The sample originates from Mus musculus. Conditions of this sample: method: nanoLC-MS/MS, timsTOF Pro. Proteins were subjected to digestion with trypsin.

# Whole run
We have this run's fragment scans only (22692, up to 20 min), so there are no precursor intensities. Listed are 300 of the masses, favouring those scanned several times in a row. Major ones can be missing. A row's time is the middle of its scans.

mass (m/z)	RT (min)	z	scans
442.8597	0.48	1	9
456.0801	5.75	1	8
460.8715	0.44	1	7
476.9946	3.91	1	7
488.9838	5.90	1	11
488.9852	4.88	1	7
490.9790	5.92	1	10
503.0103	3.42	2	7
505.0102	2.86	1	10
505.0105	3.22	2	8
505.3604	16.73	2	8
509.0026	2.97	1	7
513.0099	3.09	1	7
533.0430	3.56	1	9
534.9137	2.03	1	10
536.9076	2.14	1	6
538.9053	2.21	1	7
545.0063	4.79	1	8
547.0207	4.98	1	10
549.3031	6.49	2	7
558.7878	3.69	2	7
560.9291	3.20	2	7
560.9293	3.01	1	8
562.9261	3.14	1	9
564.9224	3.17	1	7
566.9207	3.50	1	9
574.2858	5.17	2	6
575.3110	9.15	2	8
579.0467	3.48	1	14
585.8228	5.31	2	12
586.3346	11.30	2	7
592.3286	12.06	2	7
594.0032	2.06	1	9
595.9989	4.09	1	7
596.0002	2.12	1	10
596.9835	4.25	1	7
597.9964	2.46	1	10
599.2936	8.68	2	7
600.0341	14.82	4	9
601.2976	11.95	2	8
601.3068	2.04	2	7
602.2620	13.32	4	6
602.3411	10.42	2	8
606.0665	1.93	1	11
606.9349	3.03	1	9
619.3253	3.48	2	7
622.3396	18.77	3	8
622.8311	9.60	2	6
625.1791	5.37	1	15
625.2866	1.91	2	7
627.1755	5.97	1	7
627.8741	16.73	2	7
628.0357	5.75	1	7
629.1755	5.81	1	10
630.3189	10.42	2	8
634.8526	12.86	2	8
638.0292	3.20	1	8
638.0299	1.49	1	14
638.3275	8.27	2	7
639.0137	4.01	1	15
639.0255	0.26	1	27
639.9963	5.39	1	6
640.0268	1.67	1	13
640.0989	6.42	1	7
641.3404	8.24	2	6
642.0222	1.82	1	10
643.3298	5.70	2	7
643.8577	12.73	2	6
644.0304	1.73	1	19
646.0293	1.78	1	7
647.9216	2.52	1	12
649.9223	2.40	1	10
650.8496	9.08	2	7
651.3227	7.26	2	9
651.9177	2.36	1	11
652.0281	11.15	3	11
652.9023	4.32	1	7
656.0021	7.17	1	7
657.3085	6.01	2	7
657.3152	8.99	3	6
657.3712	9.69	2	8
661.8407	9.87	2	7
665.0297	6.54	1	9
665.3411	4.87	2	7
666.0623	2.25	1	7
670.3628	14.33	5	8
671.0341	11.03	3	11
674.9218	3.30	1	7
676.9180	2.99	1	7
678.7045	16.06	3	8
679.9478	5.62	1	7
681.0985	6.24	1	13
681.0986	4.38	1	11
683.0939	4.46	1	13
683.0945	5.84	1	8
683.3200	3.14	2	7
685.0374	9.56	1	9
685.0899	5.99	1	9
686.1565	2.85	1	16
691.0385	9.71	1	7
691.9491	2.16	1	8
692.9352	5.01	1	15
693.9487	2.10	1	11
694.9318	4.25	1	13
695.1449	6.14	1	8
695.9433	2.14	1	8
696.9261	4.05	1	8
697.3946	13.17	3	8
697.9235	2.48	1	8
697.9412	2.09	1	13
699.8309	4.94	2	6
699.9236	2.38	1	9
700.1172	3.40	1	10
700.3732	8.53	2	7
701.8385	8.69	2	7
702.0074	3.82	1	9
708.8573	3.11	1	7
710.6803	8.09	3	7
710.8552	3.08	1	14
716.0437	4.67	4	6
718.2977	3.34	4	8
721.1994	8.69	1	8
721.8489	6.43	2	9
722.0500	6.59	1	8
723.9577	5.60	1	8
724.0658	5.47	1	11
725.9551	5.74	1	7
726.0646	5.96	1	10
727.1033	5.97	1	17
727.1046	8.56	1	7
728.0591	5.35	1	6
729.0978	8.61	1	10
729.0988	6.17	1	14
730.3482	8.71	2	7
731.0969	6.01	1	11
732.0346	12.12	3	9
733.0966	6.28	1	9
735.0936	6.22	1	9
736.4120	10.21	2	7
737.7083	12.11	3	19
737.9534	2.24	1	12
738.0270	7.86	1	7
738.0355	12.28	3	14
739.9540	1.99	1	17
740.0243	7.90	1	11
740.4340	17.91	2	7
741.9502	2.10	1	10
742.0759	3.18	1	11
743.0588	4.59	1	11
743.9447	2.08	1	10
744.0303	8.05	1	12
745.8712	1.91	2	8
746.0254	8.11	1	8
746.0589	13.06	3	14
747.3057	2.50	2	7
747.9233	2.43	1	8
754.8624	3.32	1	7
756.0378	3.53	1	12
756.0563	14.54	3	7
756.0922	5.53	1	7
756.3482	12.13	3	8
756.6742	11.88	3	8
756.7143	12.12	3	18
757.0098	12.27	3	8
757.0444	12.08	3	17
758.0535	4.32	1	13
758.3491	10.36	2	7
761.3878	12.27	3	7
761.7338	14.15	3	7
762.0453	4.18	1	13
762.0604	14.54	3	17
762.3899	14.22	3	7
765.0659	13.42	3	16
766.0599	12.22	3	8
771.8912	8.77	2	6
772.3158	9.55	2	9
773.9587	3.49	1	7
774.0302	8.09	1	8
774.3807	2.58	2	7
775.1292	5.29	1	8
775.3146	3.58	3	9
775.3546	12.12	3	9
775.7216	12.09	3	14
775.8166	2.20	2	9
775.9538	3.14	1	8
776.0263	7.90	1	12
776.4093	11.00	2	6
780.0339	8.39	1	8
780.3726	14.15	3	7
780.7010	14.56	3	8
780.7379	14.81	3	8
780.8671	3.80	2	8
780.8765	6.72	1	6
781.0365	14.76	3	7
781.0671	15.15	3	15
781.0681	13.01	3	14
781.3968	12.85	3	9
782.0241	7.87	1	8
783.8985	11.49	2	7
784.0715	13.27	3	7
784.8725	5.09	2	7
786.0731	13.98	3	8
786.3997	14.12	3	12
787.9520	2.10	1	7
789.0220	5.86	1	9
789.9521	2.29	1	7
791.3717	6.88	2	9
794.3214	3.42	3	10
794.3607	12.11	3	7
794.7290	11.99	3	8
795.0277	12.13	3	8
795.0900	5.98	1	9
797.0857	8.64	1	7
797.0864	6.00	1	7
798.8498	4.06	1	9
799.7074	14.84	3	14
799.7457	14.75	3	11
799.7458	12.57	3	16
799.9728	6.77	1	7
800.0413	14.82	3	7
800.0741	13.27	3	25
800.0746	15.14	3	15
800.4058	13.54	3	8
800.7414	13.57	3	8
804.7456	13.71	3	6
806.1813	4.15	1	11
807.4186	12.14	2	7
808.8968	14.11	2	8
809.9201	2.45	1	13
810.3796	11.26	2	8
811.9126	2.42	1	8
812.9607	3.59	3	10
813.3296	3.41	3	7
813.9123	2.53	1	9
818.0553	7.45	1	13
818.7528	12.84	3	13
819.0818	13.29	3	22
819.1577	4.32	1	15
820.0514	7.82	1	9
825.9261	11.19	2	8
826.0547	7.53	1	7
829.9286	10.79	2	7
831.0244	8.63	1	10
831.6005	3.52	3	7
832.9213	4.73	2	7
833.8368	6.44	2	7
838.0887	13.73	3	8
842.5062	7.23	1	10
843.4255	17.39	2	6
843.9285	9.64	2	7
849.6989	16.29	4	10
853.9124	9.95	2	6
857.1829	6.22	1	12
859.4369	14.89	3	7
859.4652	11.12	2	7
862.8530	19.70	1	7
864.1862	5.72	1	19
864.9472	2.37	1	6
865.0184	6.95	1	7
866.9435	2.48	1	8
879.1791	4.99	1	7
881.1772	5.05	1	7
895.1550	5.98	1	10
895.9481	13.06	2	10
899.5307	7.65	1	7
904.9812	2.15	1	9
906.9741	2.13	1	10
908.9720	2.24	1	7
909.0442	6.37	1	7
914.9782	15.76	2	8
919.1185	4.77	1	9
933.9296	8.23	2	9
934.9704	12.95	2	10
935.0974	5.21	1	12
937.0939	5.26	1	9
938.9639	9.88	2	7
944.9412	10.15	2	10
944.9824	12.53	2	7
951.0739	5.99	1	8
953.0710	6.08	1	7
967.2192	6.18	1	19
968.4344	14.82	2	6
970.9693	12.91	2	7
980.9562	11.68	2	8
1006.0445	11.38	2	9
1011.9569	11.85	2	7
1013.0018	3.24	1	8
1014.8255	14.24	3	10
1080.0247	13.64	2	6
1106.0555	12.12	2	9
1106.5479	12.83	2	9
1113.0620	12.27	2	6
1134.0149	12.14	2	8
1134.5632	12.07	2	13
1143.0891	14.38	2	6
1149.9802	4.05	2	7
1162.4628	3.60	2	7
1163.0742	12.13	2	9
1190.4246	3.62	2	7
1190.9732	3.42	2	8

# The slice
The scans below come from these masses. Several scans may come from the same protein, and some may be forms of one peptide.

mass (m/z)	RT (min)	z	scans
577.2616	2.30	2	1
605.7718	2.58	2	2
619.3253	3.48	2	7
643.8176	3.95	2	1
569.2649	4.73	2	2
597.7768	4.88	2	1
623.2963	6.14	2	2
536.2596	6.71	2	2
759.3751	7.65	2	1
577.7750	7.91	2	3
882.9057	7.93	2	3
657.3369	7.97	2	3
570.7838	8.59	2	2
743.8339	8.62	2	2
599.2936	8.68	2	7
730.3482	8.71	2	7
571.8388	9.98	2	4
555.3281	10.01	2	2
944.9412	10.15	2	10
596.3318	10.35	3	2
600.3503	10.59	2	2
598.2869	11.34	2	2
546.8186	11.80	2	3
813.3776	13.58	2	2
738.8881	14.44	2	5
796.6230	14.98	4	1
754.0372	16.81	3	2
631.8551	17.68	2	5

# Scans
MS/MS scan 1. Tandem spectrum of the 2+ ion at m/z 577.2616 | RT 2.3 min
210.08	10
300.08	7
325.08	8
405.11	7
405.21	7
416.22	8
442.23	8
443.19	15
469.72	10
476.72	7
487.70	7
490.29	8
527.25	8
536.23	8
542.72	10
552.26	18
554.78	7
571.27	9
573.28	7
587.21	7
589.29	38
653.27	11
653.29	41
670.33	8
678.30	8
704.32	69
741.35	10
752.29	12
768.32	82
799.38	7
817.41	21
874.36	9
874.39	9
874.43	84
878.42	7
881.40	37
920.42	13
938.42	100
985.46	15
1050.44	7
Peak annotations: y3 at 405.21; y5 at 653.29; y6 at 768.32; y7 at 881.40; y8 at 938.42; y8^2 at 469.72; y5-64 at 589.29; y6-64 at 704.32; y8-64 at 874.43; y8-18 at 920.42
Hits:
- SQGIDTM(+15.99)ETR - near certain

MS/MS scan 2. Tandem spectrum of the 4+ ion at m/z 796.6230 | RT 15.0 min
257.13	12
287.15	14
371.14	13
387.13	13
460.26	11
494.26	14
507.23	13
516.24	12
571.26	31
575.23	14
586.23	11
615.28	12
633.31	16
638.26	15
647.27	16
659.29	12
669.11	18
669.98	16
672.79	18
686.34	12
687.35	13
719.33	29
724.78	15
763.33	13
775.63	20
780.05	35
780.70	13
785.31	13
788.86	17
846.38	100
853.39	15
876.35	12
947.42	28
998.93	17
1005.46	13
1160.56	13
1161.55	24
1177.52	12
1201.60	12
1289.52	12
Peak annotations: none made
Hits: unknown

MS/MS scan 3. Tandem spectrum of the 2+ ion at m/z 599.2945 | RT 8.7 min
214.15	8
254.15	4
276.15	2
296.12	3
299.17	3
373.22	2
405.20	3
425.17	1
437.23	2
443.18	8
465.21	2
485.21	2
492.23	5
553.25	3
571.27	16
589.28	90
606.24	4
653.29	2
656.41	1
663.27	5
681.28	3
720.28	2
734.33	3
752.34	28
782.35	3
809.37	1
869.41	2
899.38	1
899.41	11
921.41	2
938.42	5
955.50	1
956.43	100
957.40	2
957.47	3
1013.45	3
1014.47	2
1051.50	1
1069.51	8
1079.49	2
Peak annotations: y2 at 276.15; y3 at 405.20; y4 at 492.23; y5 at 589.28; y6 at 752.34; y7 at 899.41; y8 at 956.43; y9 at 1069.51; b3 at 299.17; y5-18 at 571.27; y6-18 at 734.33; y8-18 at 938.42; y9-18 at 1051.50; a2 at 214.15; internal PSEE at 443.18; internal GFYP at 465.21
Hits:
- (+57.02)-AIGFYPSEEK - very likely

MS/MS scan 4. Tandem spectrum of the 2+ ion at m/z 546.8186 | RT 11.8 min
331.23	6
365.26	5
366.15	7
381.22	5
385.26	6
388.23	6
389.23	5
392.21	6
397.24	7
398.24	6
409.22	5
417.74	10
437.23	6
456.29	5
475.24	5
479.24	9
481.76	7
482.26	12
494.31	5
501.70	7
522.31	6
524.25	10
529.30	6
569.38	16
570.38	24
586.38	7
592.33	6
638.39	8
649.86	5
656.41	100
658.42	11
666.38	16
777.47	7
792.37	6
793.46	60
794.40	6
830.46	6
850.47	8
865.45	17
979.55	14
Peak annotations: y3 at 385.26; y4 at 456.29; y5 at 569.38; y6 at 656.41; y7 at 793.46; y7^2 at 397.24; y8 at 979.55; b3 at 437.23; b4 at 524.25; y7-18^2 at 388.23; y8-17^2 at 481.76; internal HSLA at 409.22
Hits:
- IWHSLALPR - near certain

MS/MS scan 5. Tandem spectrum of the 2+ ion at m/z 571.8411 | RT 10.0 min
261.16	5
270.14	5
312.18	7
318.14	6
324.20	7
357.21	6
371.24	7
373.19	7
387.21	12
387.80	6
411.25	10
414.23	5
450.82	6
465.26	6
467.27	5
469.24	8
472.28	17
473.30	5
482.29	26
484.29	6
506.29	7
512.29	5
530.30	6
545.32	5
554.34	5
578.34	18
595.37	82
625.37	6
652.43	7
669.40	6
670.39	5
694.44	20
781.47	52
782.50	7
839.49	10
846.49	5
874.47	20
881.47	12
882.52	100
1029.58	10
Peak annotations: y2 at 312.18; y3 at 411.25; y4 at 482.29; y5 at 595.37; y6 at 694.44; y7 at 781.47; y8 at 882.52; y9 at 1029.58; b2 at 261.16; y4-17 at 465.26; y5-17 at 578.34; y9-18^2 at 506.29; b5-18 at 530.30
Hits:
- LFTSVIAVHR - near certain

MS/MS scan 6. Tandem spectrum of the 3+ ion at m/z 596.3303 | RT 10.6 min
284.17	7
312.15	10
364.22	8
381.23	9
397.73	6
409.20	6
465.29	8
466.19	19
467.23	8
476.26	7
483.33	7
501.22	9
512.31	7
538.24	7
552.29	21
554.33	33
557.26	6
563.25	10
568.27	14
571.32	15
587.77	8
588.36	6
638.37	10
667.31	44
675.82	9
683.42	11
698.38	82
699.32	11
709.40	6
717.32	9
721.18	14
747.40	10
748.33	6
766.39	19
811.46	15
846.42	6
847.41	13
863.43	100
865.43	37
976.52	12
Peak annotations: y2 at 284.17; y3 at 381.23; y5 at 552.29; y6 at 667.31; y7 at 766.39; y8 at 863.43; y9 at 976.52; b6 at 698.38; b7 at 811.46; y8-17 at 846.42; b7-17^2 at 397.73; internal PVD at 312.15
Hits:
- (+57.02)-DKVGLQILPVDGNPHK - toss-up
- D(+57.02)KVGLQILPVDGNPHK - long shot
These differ only in where the modification sits.

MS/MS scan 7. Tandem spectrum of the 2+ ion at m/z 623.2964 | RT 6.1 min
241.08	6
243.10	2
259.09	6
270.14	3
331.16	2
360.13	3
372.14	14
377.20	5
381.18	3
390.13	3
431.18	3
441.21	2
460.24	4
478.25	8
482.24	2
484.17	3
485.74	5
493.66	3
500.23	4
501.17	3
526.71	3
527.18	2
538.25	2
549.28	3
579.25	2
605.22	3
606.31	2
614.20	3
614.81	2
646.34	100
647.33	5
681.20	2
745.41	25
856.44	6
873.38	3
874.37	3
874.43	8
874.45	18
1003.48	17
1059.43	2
Peak annotations: y3 at 377.20; y4 at 478.25; y5 at 549.28; y6 at 646.34; y7 at 745.41; y8 at 874.45; y9 at 1003.48; b2 at 243.10; b3 at 372.14; b4 at 501.17; y4-18 at 460.24; y8-18 at 856.44; internal EE-18 at 241.08; internal EE at 259.09; internal PATTE at 500.23
Hits:
- (+42.01)-AEEEVPATTEK - near certain

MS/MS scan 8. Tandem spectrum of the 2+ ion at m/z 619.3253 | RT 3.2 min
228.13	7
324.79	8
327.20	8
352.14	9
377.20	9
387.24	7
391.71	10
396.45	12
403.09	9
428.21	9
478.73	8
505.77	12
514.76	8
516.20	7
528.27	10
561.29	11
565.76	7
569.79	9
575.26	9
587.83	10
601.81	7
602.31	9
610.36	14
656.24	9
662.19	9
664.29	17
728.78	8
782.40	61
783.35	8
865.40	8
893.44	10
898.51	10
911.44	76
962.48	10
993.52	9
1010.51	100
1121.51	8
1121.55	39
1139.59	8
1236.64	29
Peak annotations: y3 at 377.20; y6 at 782.40; y6^2 at 391.71; y7 at 911.44; y8 at 1010.51; y9^2 at 569.79; b2 at 228.13; b3 at 327.20; y5-17 at 602.31; y7-18 at 893.44; y9-17 at 1121.55
Hits:
- VQVEYK(+57.02)GETK - toss-up
- VQVEYKGE(+57.02)TK - long shot
These differ only in where the modification sits.

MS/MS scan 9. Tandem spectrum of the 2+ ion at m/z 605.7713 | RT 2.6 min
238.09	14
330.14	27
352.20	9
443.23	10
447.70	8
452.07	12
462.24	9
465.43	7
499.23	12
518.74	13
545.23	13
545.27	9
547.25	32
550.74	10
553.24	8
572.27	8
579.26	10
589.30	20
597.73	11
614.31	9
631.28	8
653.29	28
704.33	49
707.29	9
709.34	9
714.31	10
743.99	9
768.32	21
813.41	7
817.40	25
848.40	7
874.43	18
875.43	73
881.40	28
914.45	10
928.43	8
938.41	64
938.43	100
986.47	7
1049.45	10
Peak annotations: y5 at 653.29; y6 at 768.32; y7 at 881.40; y8 at 938.43; b3 at 330.14; b4 at 443.23; y5-64 at 589.30; y8-64 at 874.43; y9-17 at 1049.45
Hits:
- (+57.02)-SQGIDTM(+15.99)ETR - toss-up

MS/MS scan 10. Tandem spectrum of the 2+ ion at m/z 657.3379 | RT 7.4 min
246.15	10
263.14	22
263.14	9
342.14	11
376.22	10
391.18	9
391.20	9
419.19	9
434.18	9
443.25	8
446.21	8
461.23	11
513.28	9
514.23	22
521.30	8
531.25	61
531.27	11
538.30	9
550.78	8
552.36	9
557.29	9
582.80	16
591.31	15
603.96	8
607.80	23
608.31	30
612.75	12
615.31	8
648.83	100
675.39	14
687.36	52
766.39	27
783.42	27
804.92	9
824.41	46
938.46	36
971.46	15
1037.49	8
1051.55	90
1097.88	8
Peak annotations: y5 at 531.25; y6 at 687.36; y7 at 824.41; y8 at 938.46; y9 at 1051.55; y10^2 at 607.80; b2 at 263.14; b6 at 783.42; b10^2 at 591.31; y5-17 at 514.23; y8-17^2 at 461.23; b6-17 at 766.39; b10-17^2 at 582.80; p-17^2 at 648.83; internal YLN at 391.20
Hits:
- VYLNHRPPFGN - near certain

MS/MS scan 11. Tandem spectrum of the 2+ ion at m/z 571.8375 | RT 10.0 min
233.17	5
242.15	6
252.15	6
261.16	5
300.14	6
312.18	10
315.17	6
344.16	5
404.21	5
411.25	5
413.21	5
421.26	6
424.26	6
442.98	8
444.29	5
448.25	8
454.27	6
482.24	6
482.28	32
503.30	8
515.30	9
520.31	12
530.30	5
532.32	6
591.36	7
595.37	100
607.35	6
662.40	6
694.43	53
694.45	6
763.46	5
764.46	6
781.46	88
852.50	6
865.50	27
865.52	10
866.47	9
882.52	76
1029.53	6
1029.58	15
Same precursor as scan 5 and at about the same time. Recurring here: scan 5's y2, y3, y4, y5, y6, y7, y8 and y9.
Peak annotations: y2 at 312.18; y3 at 411.25; y4 at 482.28; y5 at 595.37; y6 at 694.43; y7 at 781.46; y8 at 882.52; y9 at 1029.58; y9^2 at 515.30; b2 at 261.16; y7-18 at 763.46; y8-17 at 865.50; b5-18 at 530.30; a2 at 233.17
Hits:
- LFTSVIAVHR - near certain

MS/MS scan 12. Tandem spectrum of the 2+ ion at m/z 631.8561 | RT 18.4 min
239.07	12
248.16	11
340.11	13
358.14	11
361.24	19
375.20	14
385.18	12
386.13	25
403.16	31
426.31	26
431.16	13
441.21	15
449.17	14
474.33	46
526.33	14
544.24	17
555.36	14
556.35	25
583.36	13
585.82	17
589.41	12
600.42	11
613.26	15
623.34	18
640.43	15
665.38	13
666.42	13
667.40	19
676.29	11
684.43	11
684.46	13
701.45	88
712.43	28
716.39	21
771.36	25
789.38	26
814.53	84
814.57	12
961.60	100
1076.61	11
Peak annotations: y2 at 248.16; y3 at 361.24; y4 at 474.33; y6 at 701.45; y7 at 814.53; y8 at 961.60; b3 at 449.17; b5 at 676.29; b6 at 789.38; y6-17 at 684.43; b3-18 at 431.16; b4-18 at 544.24; b6-18 at 771.36; p-17^2 at 623.34; internal FLN at 375.20
Hits:
- (+57.02)-EDFLNLLLTK - toss-up
- ED(+57.02)FLNLLLTK - long shot
- E(+57.02)DFLNLLLTK - long shot
These differ only in where the modification sits.

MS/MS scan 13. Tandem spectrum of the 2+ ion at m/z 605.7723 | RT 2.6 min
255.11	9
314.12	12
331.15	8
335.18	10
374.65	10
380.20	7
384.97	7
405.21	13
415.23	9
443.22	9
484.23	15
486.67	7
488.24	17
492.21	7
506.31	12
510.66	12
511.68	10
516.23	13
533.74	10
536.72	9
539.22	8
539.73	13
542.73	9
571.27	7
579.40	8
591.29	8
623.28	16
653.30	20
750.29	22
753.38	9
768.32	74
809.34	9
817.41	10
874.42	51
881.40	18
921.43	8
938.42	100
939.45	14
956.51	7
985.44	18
Against scan 1, this peptide measures about 57.02 Da heavier. Shared peaks include scan 1's y3, y5, y6, y7 and y8.
Peak annotations: y3 at 405.21; y5 at 653.30; y6 at 768.32; y7 at 881.40; y8 at 938.42; y9^2 at 533.74; b4 at 443.22; y6-18 at 750.29; y7-64 at 817.41; y8-64 at 874.42; b2-18 at 255.11; a4 at 415.23
Hits:
- (+57.02)-SQGIDTM(+15.99)ETR - very likely

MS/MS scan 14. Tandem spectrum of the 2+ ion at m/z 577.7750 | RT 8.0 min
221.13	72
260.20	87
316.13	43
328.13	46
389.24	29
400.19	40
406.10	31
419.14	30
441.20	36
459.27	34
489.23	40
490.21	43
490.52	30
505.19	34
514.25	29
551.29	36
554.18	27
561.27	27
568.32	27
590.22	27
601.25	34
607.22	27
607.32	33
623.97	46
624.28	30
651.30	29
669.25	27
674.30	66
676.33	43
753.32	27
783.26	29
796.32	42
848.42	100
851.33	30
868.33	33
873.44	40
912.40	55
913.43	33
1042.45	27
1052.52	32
Peak annotations: y2 at 260.20; y3 at 389.24; y7 at 912.40; b4 at 505.19; b4-64 at 441.20
Hits:
- IEDM(+15.99)FNEIK - very likely

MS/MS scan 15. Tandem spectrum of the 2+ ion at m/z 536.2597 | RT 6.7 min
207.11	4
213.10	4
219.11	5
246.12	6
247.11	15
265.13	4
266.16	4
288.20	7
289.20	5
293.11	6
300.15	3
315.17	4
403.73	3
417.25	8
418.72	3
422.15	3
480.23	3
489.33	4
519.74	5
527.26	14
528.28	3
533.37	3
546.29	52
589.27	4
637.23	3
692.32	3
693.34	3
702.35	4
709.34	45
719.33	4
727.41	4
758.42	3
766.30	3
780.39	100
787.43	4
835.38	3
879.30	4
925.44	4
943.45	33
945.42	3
Peak annotations: y2 at 288.20; y3 at 417.25; y4 at 546.29; y5 at 709.34; y6 at 780.39; y7 at 943.45; y4-18 at 528.28; y4-17^2 at 265.13; y5-17 at 692.32; y7-18 at 925.44; b6-18 at 766.30; p-18^2 at 527.26; internal YE at 293.11
Hits:
- QYAYEEIR - near certain

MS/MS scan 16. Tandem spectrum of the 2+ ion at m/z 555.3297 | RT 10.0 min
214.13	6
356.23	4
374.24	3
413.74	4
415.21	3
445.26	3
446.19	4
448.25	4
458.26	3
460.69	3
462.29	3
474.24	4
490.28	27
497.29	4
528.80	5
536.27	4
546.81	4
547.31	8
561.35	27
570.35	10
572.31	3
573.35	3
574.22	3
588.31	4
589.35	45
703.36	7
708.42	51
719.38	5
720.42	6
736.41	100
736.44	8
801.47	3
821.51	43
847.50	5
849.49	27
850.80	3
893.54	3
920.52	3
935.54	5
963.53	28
Peak annotations: y3 at 374.24; b1 at 214.13; b3 at 490.28; b4 at 589.35; b5 at 736.41; b6 at 849.49; b7 at 963.53; y3-18 at 356.23; b4-17 at 572.31; b5-17 at 719.38; a3 at 462.29; a4 at 561.35; a5 at 708.42; a7 at 935.54; p-17^2 at 546.81
Hits:
- (+57.02)-RYLVFINK - likely

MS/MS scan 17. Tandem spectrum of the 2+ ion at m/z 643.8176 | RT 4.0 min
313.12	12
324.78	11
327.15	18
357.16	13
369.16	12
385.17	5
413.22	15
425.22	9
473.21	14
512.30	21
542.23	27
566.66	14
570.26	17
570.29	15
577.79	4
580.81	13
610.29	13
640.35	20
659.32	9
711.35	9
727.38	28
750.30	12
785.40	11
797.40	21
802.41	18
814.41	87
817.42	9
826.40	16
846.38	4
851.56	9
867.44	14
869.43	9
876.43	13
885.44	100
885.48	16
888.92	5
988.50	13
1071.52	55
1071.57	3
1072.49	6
Peak annotations: y3 at 413.22; y4 at 512.30; y5 at 640.35; y6 at 727.38; y7 at 814.41; y8 at 885.44; y9 at 1071.52; b4 at 473.21; y7-17 at 797.40; y8-18 at 867.44; y10-18^2 at 577.79; b5-18 at 542.23
Hits:
- NTWASSQVHTR - near certain

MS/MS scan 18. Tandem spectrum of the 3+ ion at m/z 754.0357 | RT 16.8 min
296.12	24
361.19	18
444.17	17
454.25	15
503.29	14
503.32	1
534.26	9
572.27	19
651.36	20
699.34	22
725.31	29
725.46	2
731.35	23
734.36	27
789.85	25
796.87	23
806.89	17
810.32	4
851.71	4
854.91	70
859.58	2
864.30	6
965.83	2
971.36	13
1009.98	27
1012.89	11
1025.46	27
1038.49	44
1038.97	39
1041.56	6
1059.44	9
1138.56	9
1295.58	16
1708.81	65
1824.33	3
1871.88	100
Peak annotations: y4 at 503.29; y8 at 1025.46; y9 at 1138.56; y14 at 1708.81; y14^2 at 854.91; y16^2 at 1009.98; y17^2 at 1038.49; b16 at 1871.88; b5-18 at 534.26; b13-18^2 at 731.35; b14-18^2 at 796.87
Hits:
- AIGFYPSEEKIEDMFNEIK - very likely

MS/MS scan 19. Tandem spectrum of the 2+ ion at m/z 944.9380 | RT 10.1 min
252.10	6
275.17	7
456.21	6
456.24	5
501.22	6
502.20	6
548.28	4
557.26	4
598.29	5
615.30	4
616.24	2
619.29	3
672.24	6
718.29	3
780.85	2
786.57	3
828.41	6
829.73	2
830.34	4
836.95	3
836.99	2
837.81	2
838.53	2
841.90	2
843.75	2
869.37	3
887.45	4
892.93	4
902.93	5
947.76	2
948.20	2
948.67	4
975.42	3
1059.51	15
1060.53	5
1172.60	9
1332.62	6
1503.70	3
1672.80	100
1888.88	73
Peak annotations: y2 at 275.17; y4 at 548.28; y7 at 887.45; y9 at 1059.51; y10 at 1172.60; y11 at 1332.62; y15 at 1672.80; b5 at 456.21; b6 at 557.26; y15-17^2 at 828.41; p at 1888.88
Hits:
- SEPAATC(+57.02)IN(+0.98)GPEIC(+57.02)LQK - very likely

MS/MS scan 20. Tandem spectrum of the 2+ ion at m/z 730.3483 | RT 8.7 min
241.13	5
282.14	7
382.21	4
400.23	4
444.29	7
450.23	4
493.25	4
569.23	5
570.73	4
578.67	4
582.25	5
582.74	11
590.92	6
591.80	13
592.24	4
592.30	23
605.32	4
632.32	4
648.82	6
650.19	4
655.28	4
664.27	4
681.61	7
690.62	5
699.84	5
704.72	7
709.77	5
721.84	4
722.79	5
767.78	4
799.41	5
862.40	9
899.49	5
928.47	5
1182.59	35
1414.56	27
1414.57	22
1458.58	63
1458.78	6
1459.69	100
Peak annotations: y4 at 444.29; y9 at 1182.59; y9^2 at 591.80; y10^2 at 648.82; p-17^2 at 721.84; p at 1459.69
Hits:
- YNPTWH(+57.02)C(+57.02)IVGR - long shot

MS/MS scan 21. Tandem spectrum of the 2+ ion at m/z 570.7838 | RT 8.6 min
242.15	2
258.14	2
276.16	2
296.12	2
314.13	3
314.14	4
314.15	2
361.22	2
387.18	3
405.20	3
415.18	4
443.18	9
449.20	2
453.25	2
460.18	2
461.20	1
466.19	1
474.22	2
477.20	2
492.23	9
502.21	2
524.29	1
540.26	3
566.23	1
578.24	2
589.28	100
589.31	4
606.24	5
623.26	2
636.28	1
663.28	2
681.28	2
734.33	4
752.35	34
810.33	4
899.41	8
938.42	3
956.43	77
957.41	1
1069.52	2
Compared with scan 3, this peptide measures about 57.02 Da lighter. Shared peaks include that scan's y2, y3, y4, y5, y6, y7, y8 and y9. Shifted by that mass: scan 3's b3 to 242.15.
Peak annotations: y2 at 276.16; y3 at 405.20; y4 at 492.23; y5 at 589.28; y6 at 752.35; y7 at 899.41; y8 at 956.43; y9 at 1069.52; b3 at 242.15; y2-18 at 258.14; y3-18 at 387.18; y4-18 at 474.22; y6-18 at 734.33; y8-18 at 938.42; internal PSE at 314.14; internal PSEE at 443.18
Hits:
- AIGFYPSEEK - near certain

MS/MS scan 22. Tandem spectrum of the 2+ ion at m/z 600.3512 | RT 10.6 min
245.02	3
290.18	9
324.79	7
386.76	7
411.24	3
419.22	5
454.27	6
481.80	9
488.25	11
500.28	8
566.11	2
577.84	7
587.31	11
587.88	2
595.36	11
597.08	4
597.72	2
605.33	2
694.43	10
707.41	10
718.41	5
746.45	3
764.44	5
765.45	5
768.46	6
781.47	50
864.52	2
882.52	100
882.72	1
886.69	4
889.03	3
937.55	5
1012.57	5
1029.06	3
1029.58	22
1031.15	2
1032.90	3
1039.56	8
Compared with scan 5, the neutral mass is about 57.02 Da heavier. Shared peaks include that scan's y3, y5, y6, y7, y8 and y9.
Peak annotations: y3 at 411.24; y5 at 595.36; y6 at 694.43; y7 at 781.47; y8 at 882.52; y9 at 1029.58; b3 at 419.22; b5 at 605.33; b6 at 718.41; y7-17 at 764.44; y8-18 at 864.52; y9-17 at 1012.57; b4-18 at 488.25; b5-18 at 587.31; a2 at 290.18
Hits:
- (+57.02)-LFTSVIAVHR - very likely

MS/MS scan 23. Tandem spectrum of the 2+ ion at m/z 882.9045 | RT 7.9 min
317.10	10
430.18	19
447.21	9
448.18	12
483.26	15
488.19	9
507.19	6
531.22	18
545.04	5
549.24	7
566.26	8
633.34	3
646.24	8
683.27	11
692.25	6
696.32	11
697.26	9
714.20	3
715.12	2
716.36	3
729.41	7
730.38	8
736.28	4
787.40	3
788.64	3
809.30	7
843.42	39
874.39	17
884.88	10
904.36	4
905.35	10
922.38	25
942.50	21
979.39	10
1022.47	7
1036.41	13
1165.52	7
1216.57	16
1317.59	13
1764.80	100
Peak annotations: none made
Hits: unassigned

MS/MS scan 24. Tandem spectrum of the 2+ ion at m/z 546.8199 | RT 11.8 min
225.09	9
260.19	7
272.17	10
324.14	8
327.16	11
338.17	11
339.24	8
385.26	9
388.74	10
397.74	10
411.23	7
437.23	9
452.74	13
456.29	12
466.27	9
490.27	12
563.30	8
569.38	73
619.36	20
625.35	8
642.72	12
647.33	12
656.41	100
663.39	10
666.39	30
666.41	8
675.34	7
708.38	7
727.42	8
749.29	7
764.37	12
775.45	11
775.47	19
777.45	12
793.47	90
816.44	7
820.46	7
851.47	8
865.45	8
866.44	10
Same precursor as scan 4 and at about the same time. Recurring here: scan 4's b3, y3, y4, y5, y6 and y7.
Peak annotations: y2 at 272.17; y3 at 385.26; y4 at 456.29; y5 at 569.38; y6 at 656.41; y7 at 793.47; y8^2 at 490.27; b3 at 437.23; b6 at 708.38; y7-18 at 775.45
Hits:
- IWHSLALPR - near certain

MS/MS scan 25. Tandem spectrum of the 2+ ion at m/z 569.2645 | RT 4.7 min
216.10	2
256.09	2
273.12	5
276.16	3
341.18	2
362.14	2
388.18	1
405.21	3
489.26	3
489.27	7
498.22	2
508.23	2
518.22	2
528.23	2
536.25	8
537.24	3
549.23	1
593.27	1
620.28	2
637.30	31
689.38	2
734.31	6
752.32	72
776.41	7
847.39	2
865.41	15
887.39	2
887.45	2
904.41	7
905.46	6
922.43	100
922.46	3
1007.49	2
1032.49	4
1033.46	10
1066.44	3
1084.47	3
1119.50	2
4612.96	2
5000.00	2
Compared with scan 1, the neutral mass is about 15.99 Da lighter. The peaks in common include that scan's y3. Moved by the same mass: scan 1's y5 to 637.30, y6 to 752.32, y7 to 865.41, y8 to 922.43.
Peak annotations: y2 at 276.16; y3 at 405.21; y4 at 536.25; y5 at 637.30; y6 at 752.32; y7 at 865.41; y8 at 922.43; b2 at 216.10; b3 at 273.12; y3-17 at 388.18; y5-17 at 620.28; y6-18 at 734.31; y7-18 at 847.39; y8-18 at 904.41; y9-18 at 1032.49; y9-17 at 1033.46; b3-17 at 256.09; internal TME at 362.14
Hits:
- SQGIDTMETR - near certain

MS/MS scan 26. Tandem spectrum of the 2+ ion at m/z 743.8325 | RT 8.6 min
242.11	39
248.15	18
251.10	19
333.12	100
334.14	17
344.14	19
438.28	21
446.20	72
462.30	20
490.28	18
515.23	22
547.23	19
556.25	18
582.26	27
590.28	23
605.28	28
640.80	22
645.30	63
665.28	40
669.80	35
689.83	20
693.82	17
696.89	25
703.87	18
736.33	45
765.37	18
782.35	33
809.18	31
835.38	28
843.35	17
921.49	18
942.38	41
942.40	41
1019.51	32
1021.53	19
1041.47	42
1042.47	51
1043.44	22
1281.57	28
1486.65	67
Peak annotations: y7 at 645.30; y8 at 782.35; y9 at 942.40; y10 at 1041.47; b3 at 333.12; b4 at 446.20; b11^2 at 605.28; b12^2 at 640.80; b10-17^2 at 547.23; p at 1486.65; y10+i at 1042.47
Hits:
- TC(+57.02)AIVC(+57.02)HPNGVAGM - near certain

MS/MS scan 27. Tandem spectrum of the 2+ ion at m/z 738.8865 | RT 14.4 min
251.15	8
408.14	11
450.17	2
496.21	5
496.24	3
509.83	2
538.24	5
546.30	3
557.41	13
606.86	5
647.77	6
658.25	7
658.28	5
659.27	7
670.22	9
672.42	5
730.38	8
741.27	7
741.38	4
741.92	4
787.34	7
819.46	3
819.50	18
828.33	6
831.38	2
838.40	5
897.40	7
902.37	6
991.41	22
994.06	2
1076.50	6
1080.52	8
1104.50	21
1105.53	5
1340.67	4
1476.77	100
Peak annotations: y5 at 557.41; y6 at 672.42; y7 at 819.50; b2 at 251.15; b5 at 658.28; b8 at 991.41; b8^2 at 496.21; b9 at 1104.50; b6-18 at 787.34; b7-18 at 902.37; a9 at 1076.50; p-17^2 at 730.38; p at 1476.77; internal YED at 408.14
Hits:
- HIYEDFDALLLK - near certain

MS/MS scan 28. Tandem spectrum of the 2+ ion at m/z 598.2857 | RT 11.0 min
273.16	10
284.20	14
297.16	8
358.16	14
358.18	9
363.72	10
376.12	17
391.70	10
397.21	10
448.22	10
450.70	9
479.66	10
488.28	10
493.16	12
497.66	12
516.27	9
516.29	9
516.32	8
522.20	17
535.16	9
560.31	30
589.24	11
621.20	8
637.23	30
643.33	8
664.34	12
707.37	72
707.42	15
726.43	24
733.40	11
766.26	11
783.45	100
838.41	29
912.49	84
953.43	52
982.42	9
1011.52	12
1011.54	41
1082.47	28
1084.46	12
Peak annotations: y4 at 560.31; y5 at 707.37; y6 at 838.41; y7 at 953.43; y8 at 1082.47; b3 at 358.16; internal EDM at 376.12
Hits:
- IEDMFNE(+57.02)IK - likely

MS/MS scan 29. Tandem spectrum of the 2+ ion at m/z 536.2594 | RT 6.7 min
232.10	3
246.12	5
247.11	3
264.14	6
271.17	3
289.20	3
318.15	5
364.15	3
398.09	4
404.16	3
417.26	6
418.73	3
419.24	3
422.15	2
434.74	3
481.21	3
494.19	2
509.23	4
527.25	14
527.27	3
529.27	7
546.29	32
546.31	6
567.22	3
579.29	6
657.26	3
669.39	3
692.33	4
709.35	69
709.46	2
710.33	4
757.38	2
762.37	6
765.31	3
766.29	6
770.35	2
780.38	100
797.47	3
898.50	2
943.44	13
The same precursor as scan 15 and at about the same time. Recurring here: scan 15's y4, y5, y6 and y7.
Peak annotations: y4 at 546.29; y5 at 709.35; y6 at 780.38; y7 at 943.44; y2-17 at 271.17; y5-17 at 692.33; y6-18 at 762.37; b6-18 at 766.29; a2 at 264.14; p-18^2 at 527.25; internal AYE at 364.15
Hits:
- QYAYEEIR - near certain

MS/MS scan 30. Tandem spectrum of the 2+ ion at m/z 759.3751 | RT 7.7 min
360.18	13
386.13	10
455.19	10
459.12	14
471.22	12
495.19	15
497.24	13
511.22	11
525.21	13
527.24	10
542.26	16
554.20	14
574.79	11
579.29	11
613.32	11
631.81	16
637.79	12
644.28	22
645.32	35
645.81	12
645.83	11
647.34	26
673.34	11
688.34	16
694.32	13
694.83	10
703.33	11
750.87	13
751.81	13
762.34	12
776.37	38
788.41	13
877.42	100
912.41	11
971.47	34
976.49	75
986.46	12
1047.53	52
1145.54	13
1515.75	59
Peak annotations: y5 at 647.34; y6 at 776.37; y7 at 877.42; y8 at 976.49; y9 at 1047.53; y11^2 at 645.32; b4 at 471.22; b5 at 542.26; y10-18^2 at 579.29; y12-17^2 at 694.32; p-17^2 at 750.87
Hits:
- LDNQAVTEEELTR - near certain

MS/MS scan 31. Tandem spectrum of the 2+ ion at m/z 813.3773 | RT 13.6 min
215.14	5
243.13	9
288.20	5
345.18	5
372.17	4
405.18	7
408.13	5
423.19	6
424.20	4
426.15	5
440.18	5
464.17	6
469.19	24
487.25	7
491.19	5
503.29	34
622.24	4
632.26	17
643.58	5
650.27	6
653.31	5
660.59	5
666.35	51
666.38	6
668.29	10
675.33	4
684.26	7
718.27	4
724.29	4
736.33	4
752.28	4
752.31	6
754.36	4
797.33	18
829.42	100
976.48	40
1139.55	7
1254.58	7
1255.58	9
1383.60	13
Peak annotations: y2 at 288.20; y4 at 503.29; y5 at 666.35; y6 at 829.42; y7 at 976.48; y8 at 1139.55; y9 at 1254.58; y10 at 1383.60; b2 at 243.13; b5 at 650.27; b6 at 797.33; b4-18 at 469.19; b5-18 at 632.26; a2 at 215.14; y9+i at 1255.58
Hits:
- ELEDYFYYSQIR - near certain

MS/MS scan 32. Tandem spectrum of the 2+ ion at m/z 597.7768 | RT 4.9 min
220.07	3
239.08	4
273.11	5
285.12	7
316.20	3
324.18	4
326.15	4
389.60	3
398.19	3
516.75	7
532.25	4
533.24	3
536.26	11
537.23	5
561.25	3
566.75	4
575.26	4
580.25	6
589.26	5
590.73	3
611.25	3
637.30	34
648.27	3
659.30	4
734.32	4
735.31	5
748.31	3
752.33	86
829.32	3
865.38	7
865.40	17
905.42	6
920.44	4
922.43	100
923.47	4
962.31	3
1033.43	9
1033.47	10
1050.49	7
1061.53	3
Against scan 25, this peptide measures about 57.02 Da heavier. The peaks in common include that scan's y5, y6, y7 and y8. Moved by the same mass: scan 25's b2 to 273.11.
Peak annotations: y5 at 637.30; y6 at 752.33; y7 at 865.40; y8 at 922.43; y9 at 1050.49; b2 at 273.11; b6 at 659.30; y6-18 at 734.32; y9-18^2 at 516.75; p-17^2 at 589.26
Hits:
- (+57.02)-SQGIDTMETR - very likely

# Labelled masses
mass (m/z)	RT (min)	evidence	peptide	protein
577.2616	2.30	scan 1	SQGIDTM(+15.99)ETR	Cfap251
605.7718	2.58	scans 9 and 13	(+57.02)-SQGIDTM(+15.99)ETR	Cfap251
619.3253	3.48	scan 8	VQVEYK(+57.02)GETK (only a guess)	Hspa8, if the peptide is right
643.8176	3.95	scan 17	NTWASSQVHTR	Alms1
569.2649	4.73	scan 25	SQGIDTMETR	Cfap251
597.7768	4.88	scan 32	(+57.02)-SQGIDTMETR	Cfap251
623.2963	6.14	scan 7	(+42.01)-AEEEVPATTEK	Ak7
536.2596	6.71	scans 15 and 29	QYAYEEIR	Rsph3a (or a close relative)
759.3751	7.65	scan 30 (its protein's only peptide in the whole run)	LDNQAVTEEELTR	Cfap410 (rests on one peptide)
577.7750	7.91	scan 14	IEDM(+15.99)FNEIK	Cfap251
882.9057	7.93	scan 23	no label	-
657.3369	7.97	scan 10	VYLNHRPPFGN	Cfap251
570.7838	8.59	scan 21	AIGFYPSEEK	Cfap251
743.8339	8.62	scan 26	TC(+57.02)AIVC(+57.02)HPNGVAGM	Cfap251
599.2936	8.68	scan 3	(+57.02)-AIGFYPSEEK	Cfap251
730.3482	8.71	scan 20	YNPTWH(+57.02)C(+57.02)IVGR (only a guess)	Dynll1 (or a close relative), if the peptide is right
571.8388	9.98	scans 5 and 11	LFTSVIAVHR	Bbs5
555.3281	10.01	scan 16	(+57.02)-RYLVFINK (uncertain)	Cfap251, if the peptide is right
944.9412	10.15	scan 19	SEPAATC(+57.02)IN(+0.98)GPEIC(+57.02)LQK	Cfap251
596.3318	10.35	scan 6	(+57.02)-DKVGLQILPVDGNPHK (uncertain)	Cfap251, if the peptide is right
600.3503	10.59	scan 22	(+57.02)-LFTSVIAVHR	Bbs5
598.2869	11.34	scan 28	IEDMFNE(+57.02)IK (uncertain)	Cfap251, if the peptide is right
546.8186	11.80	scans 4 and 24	IWHSLALPR	Bbs5
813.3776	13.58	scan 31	ELEDYFYYSQIR	Cfap251
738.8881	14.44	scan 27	HIYEDFDALLLK	Efcab5
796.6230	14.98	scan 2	no label	-
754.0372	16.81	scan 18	AIGFYPSEEKIEDMFNEIK	Cfap251
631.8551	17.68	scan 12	(+57.02)-EDFLNLLLTK (only a guess)	Cfap251, if the peptide is right

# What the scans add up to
- Scans 1, 3, 10, 13, 14, 18, 19, 21, 25, 26, 31 and 32: 8 peptides of Cilia- and flagella-associated protein 251 (Cfap251, E9Q743). These scans cover residues 1034-1047, 1105-1126, 1143-1161, 1183-1193 and 1254-1270 of its 1299 residues. Scans 6, 9, 12, 16 and 28 may belong here too.
- Scans 4, 5, 11, 22 and 24: 2 peptides of BBSome complex member BBS5 (Bbs5, Q9CZQ9). These scans cover residues 58-66 and 120-129 of its 341 residues.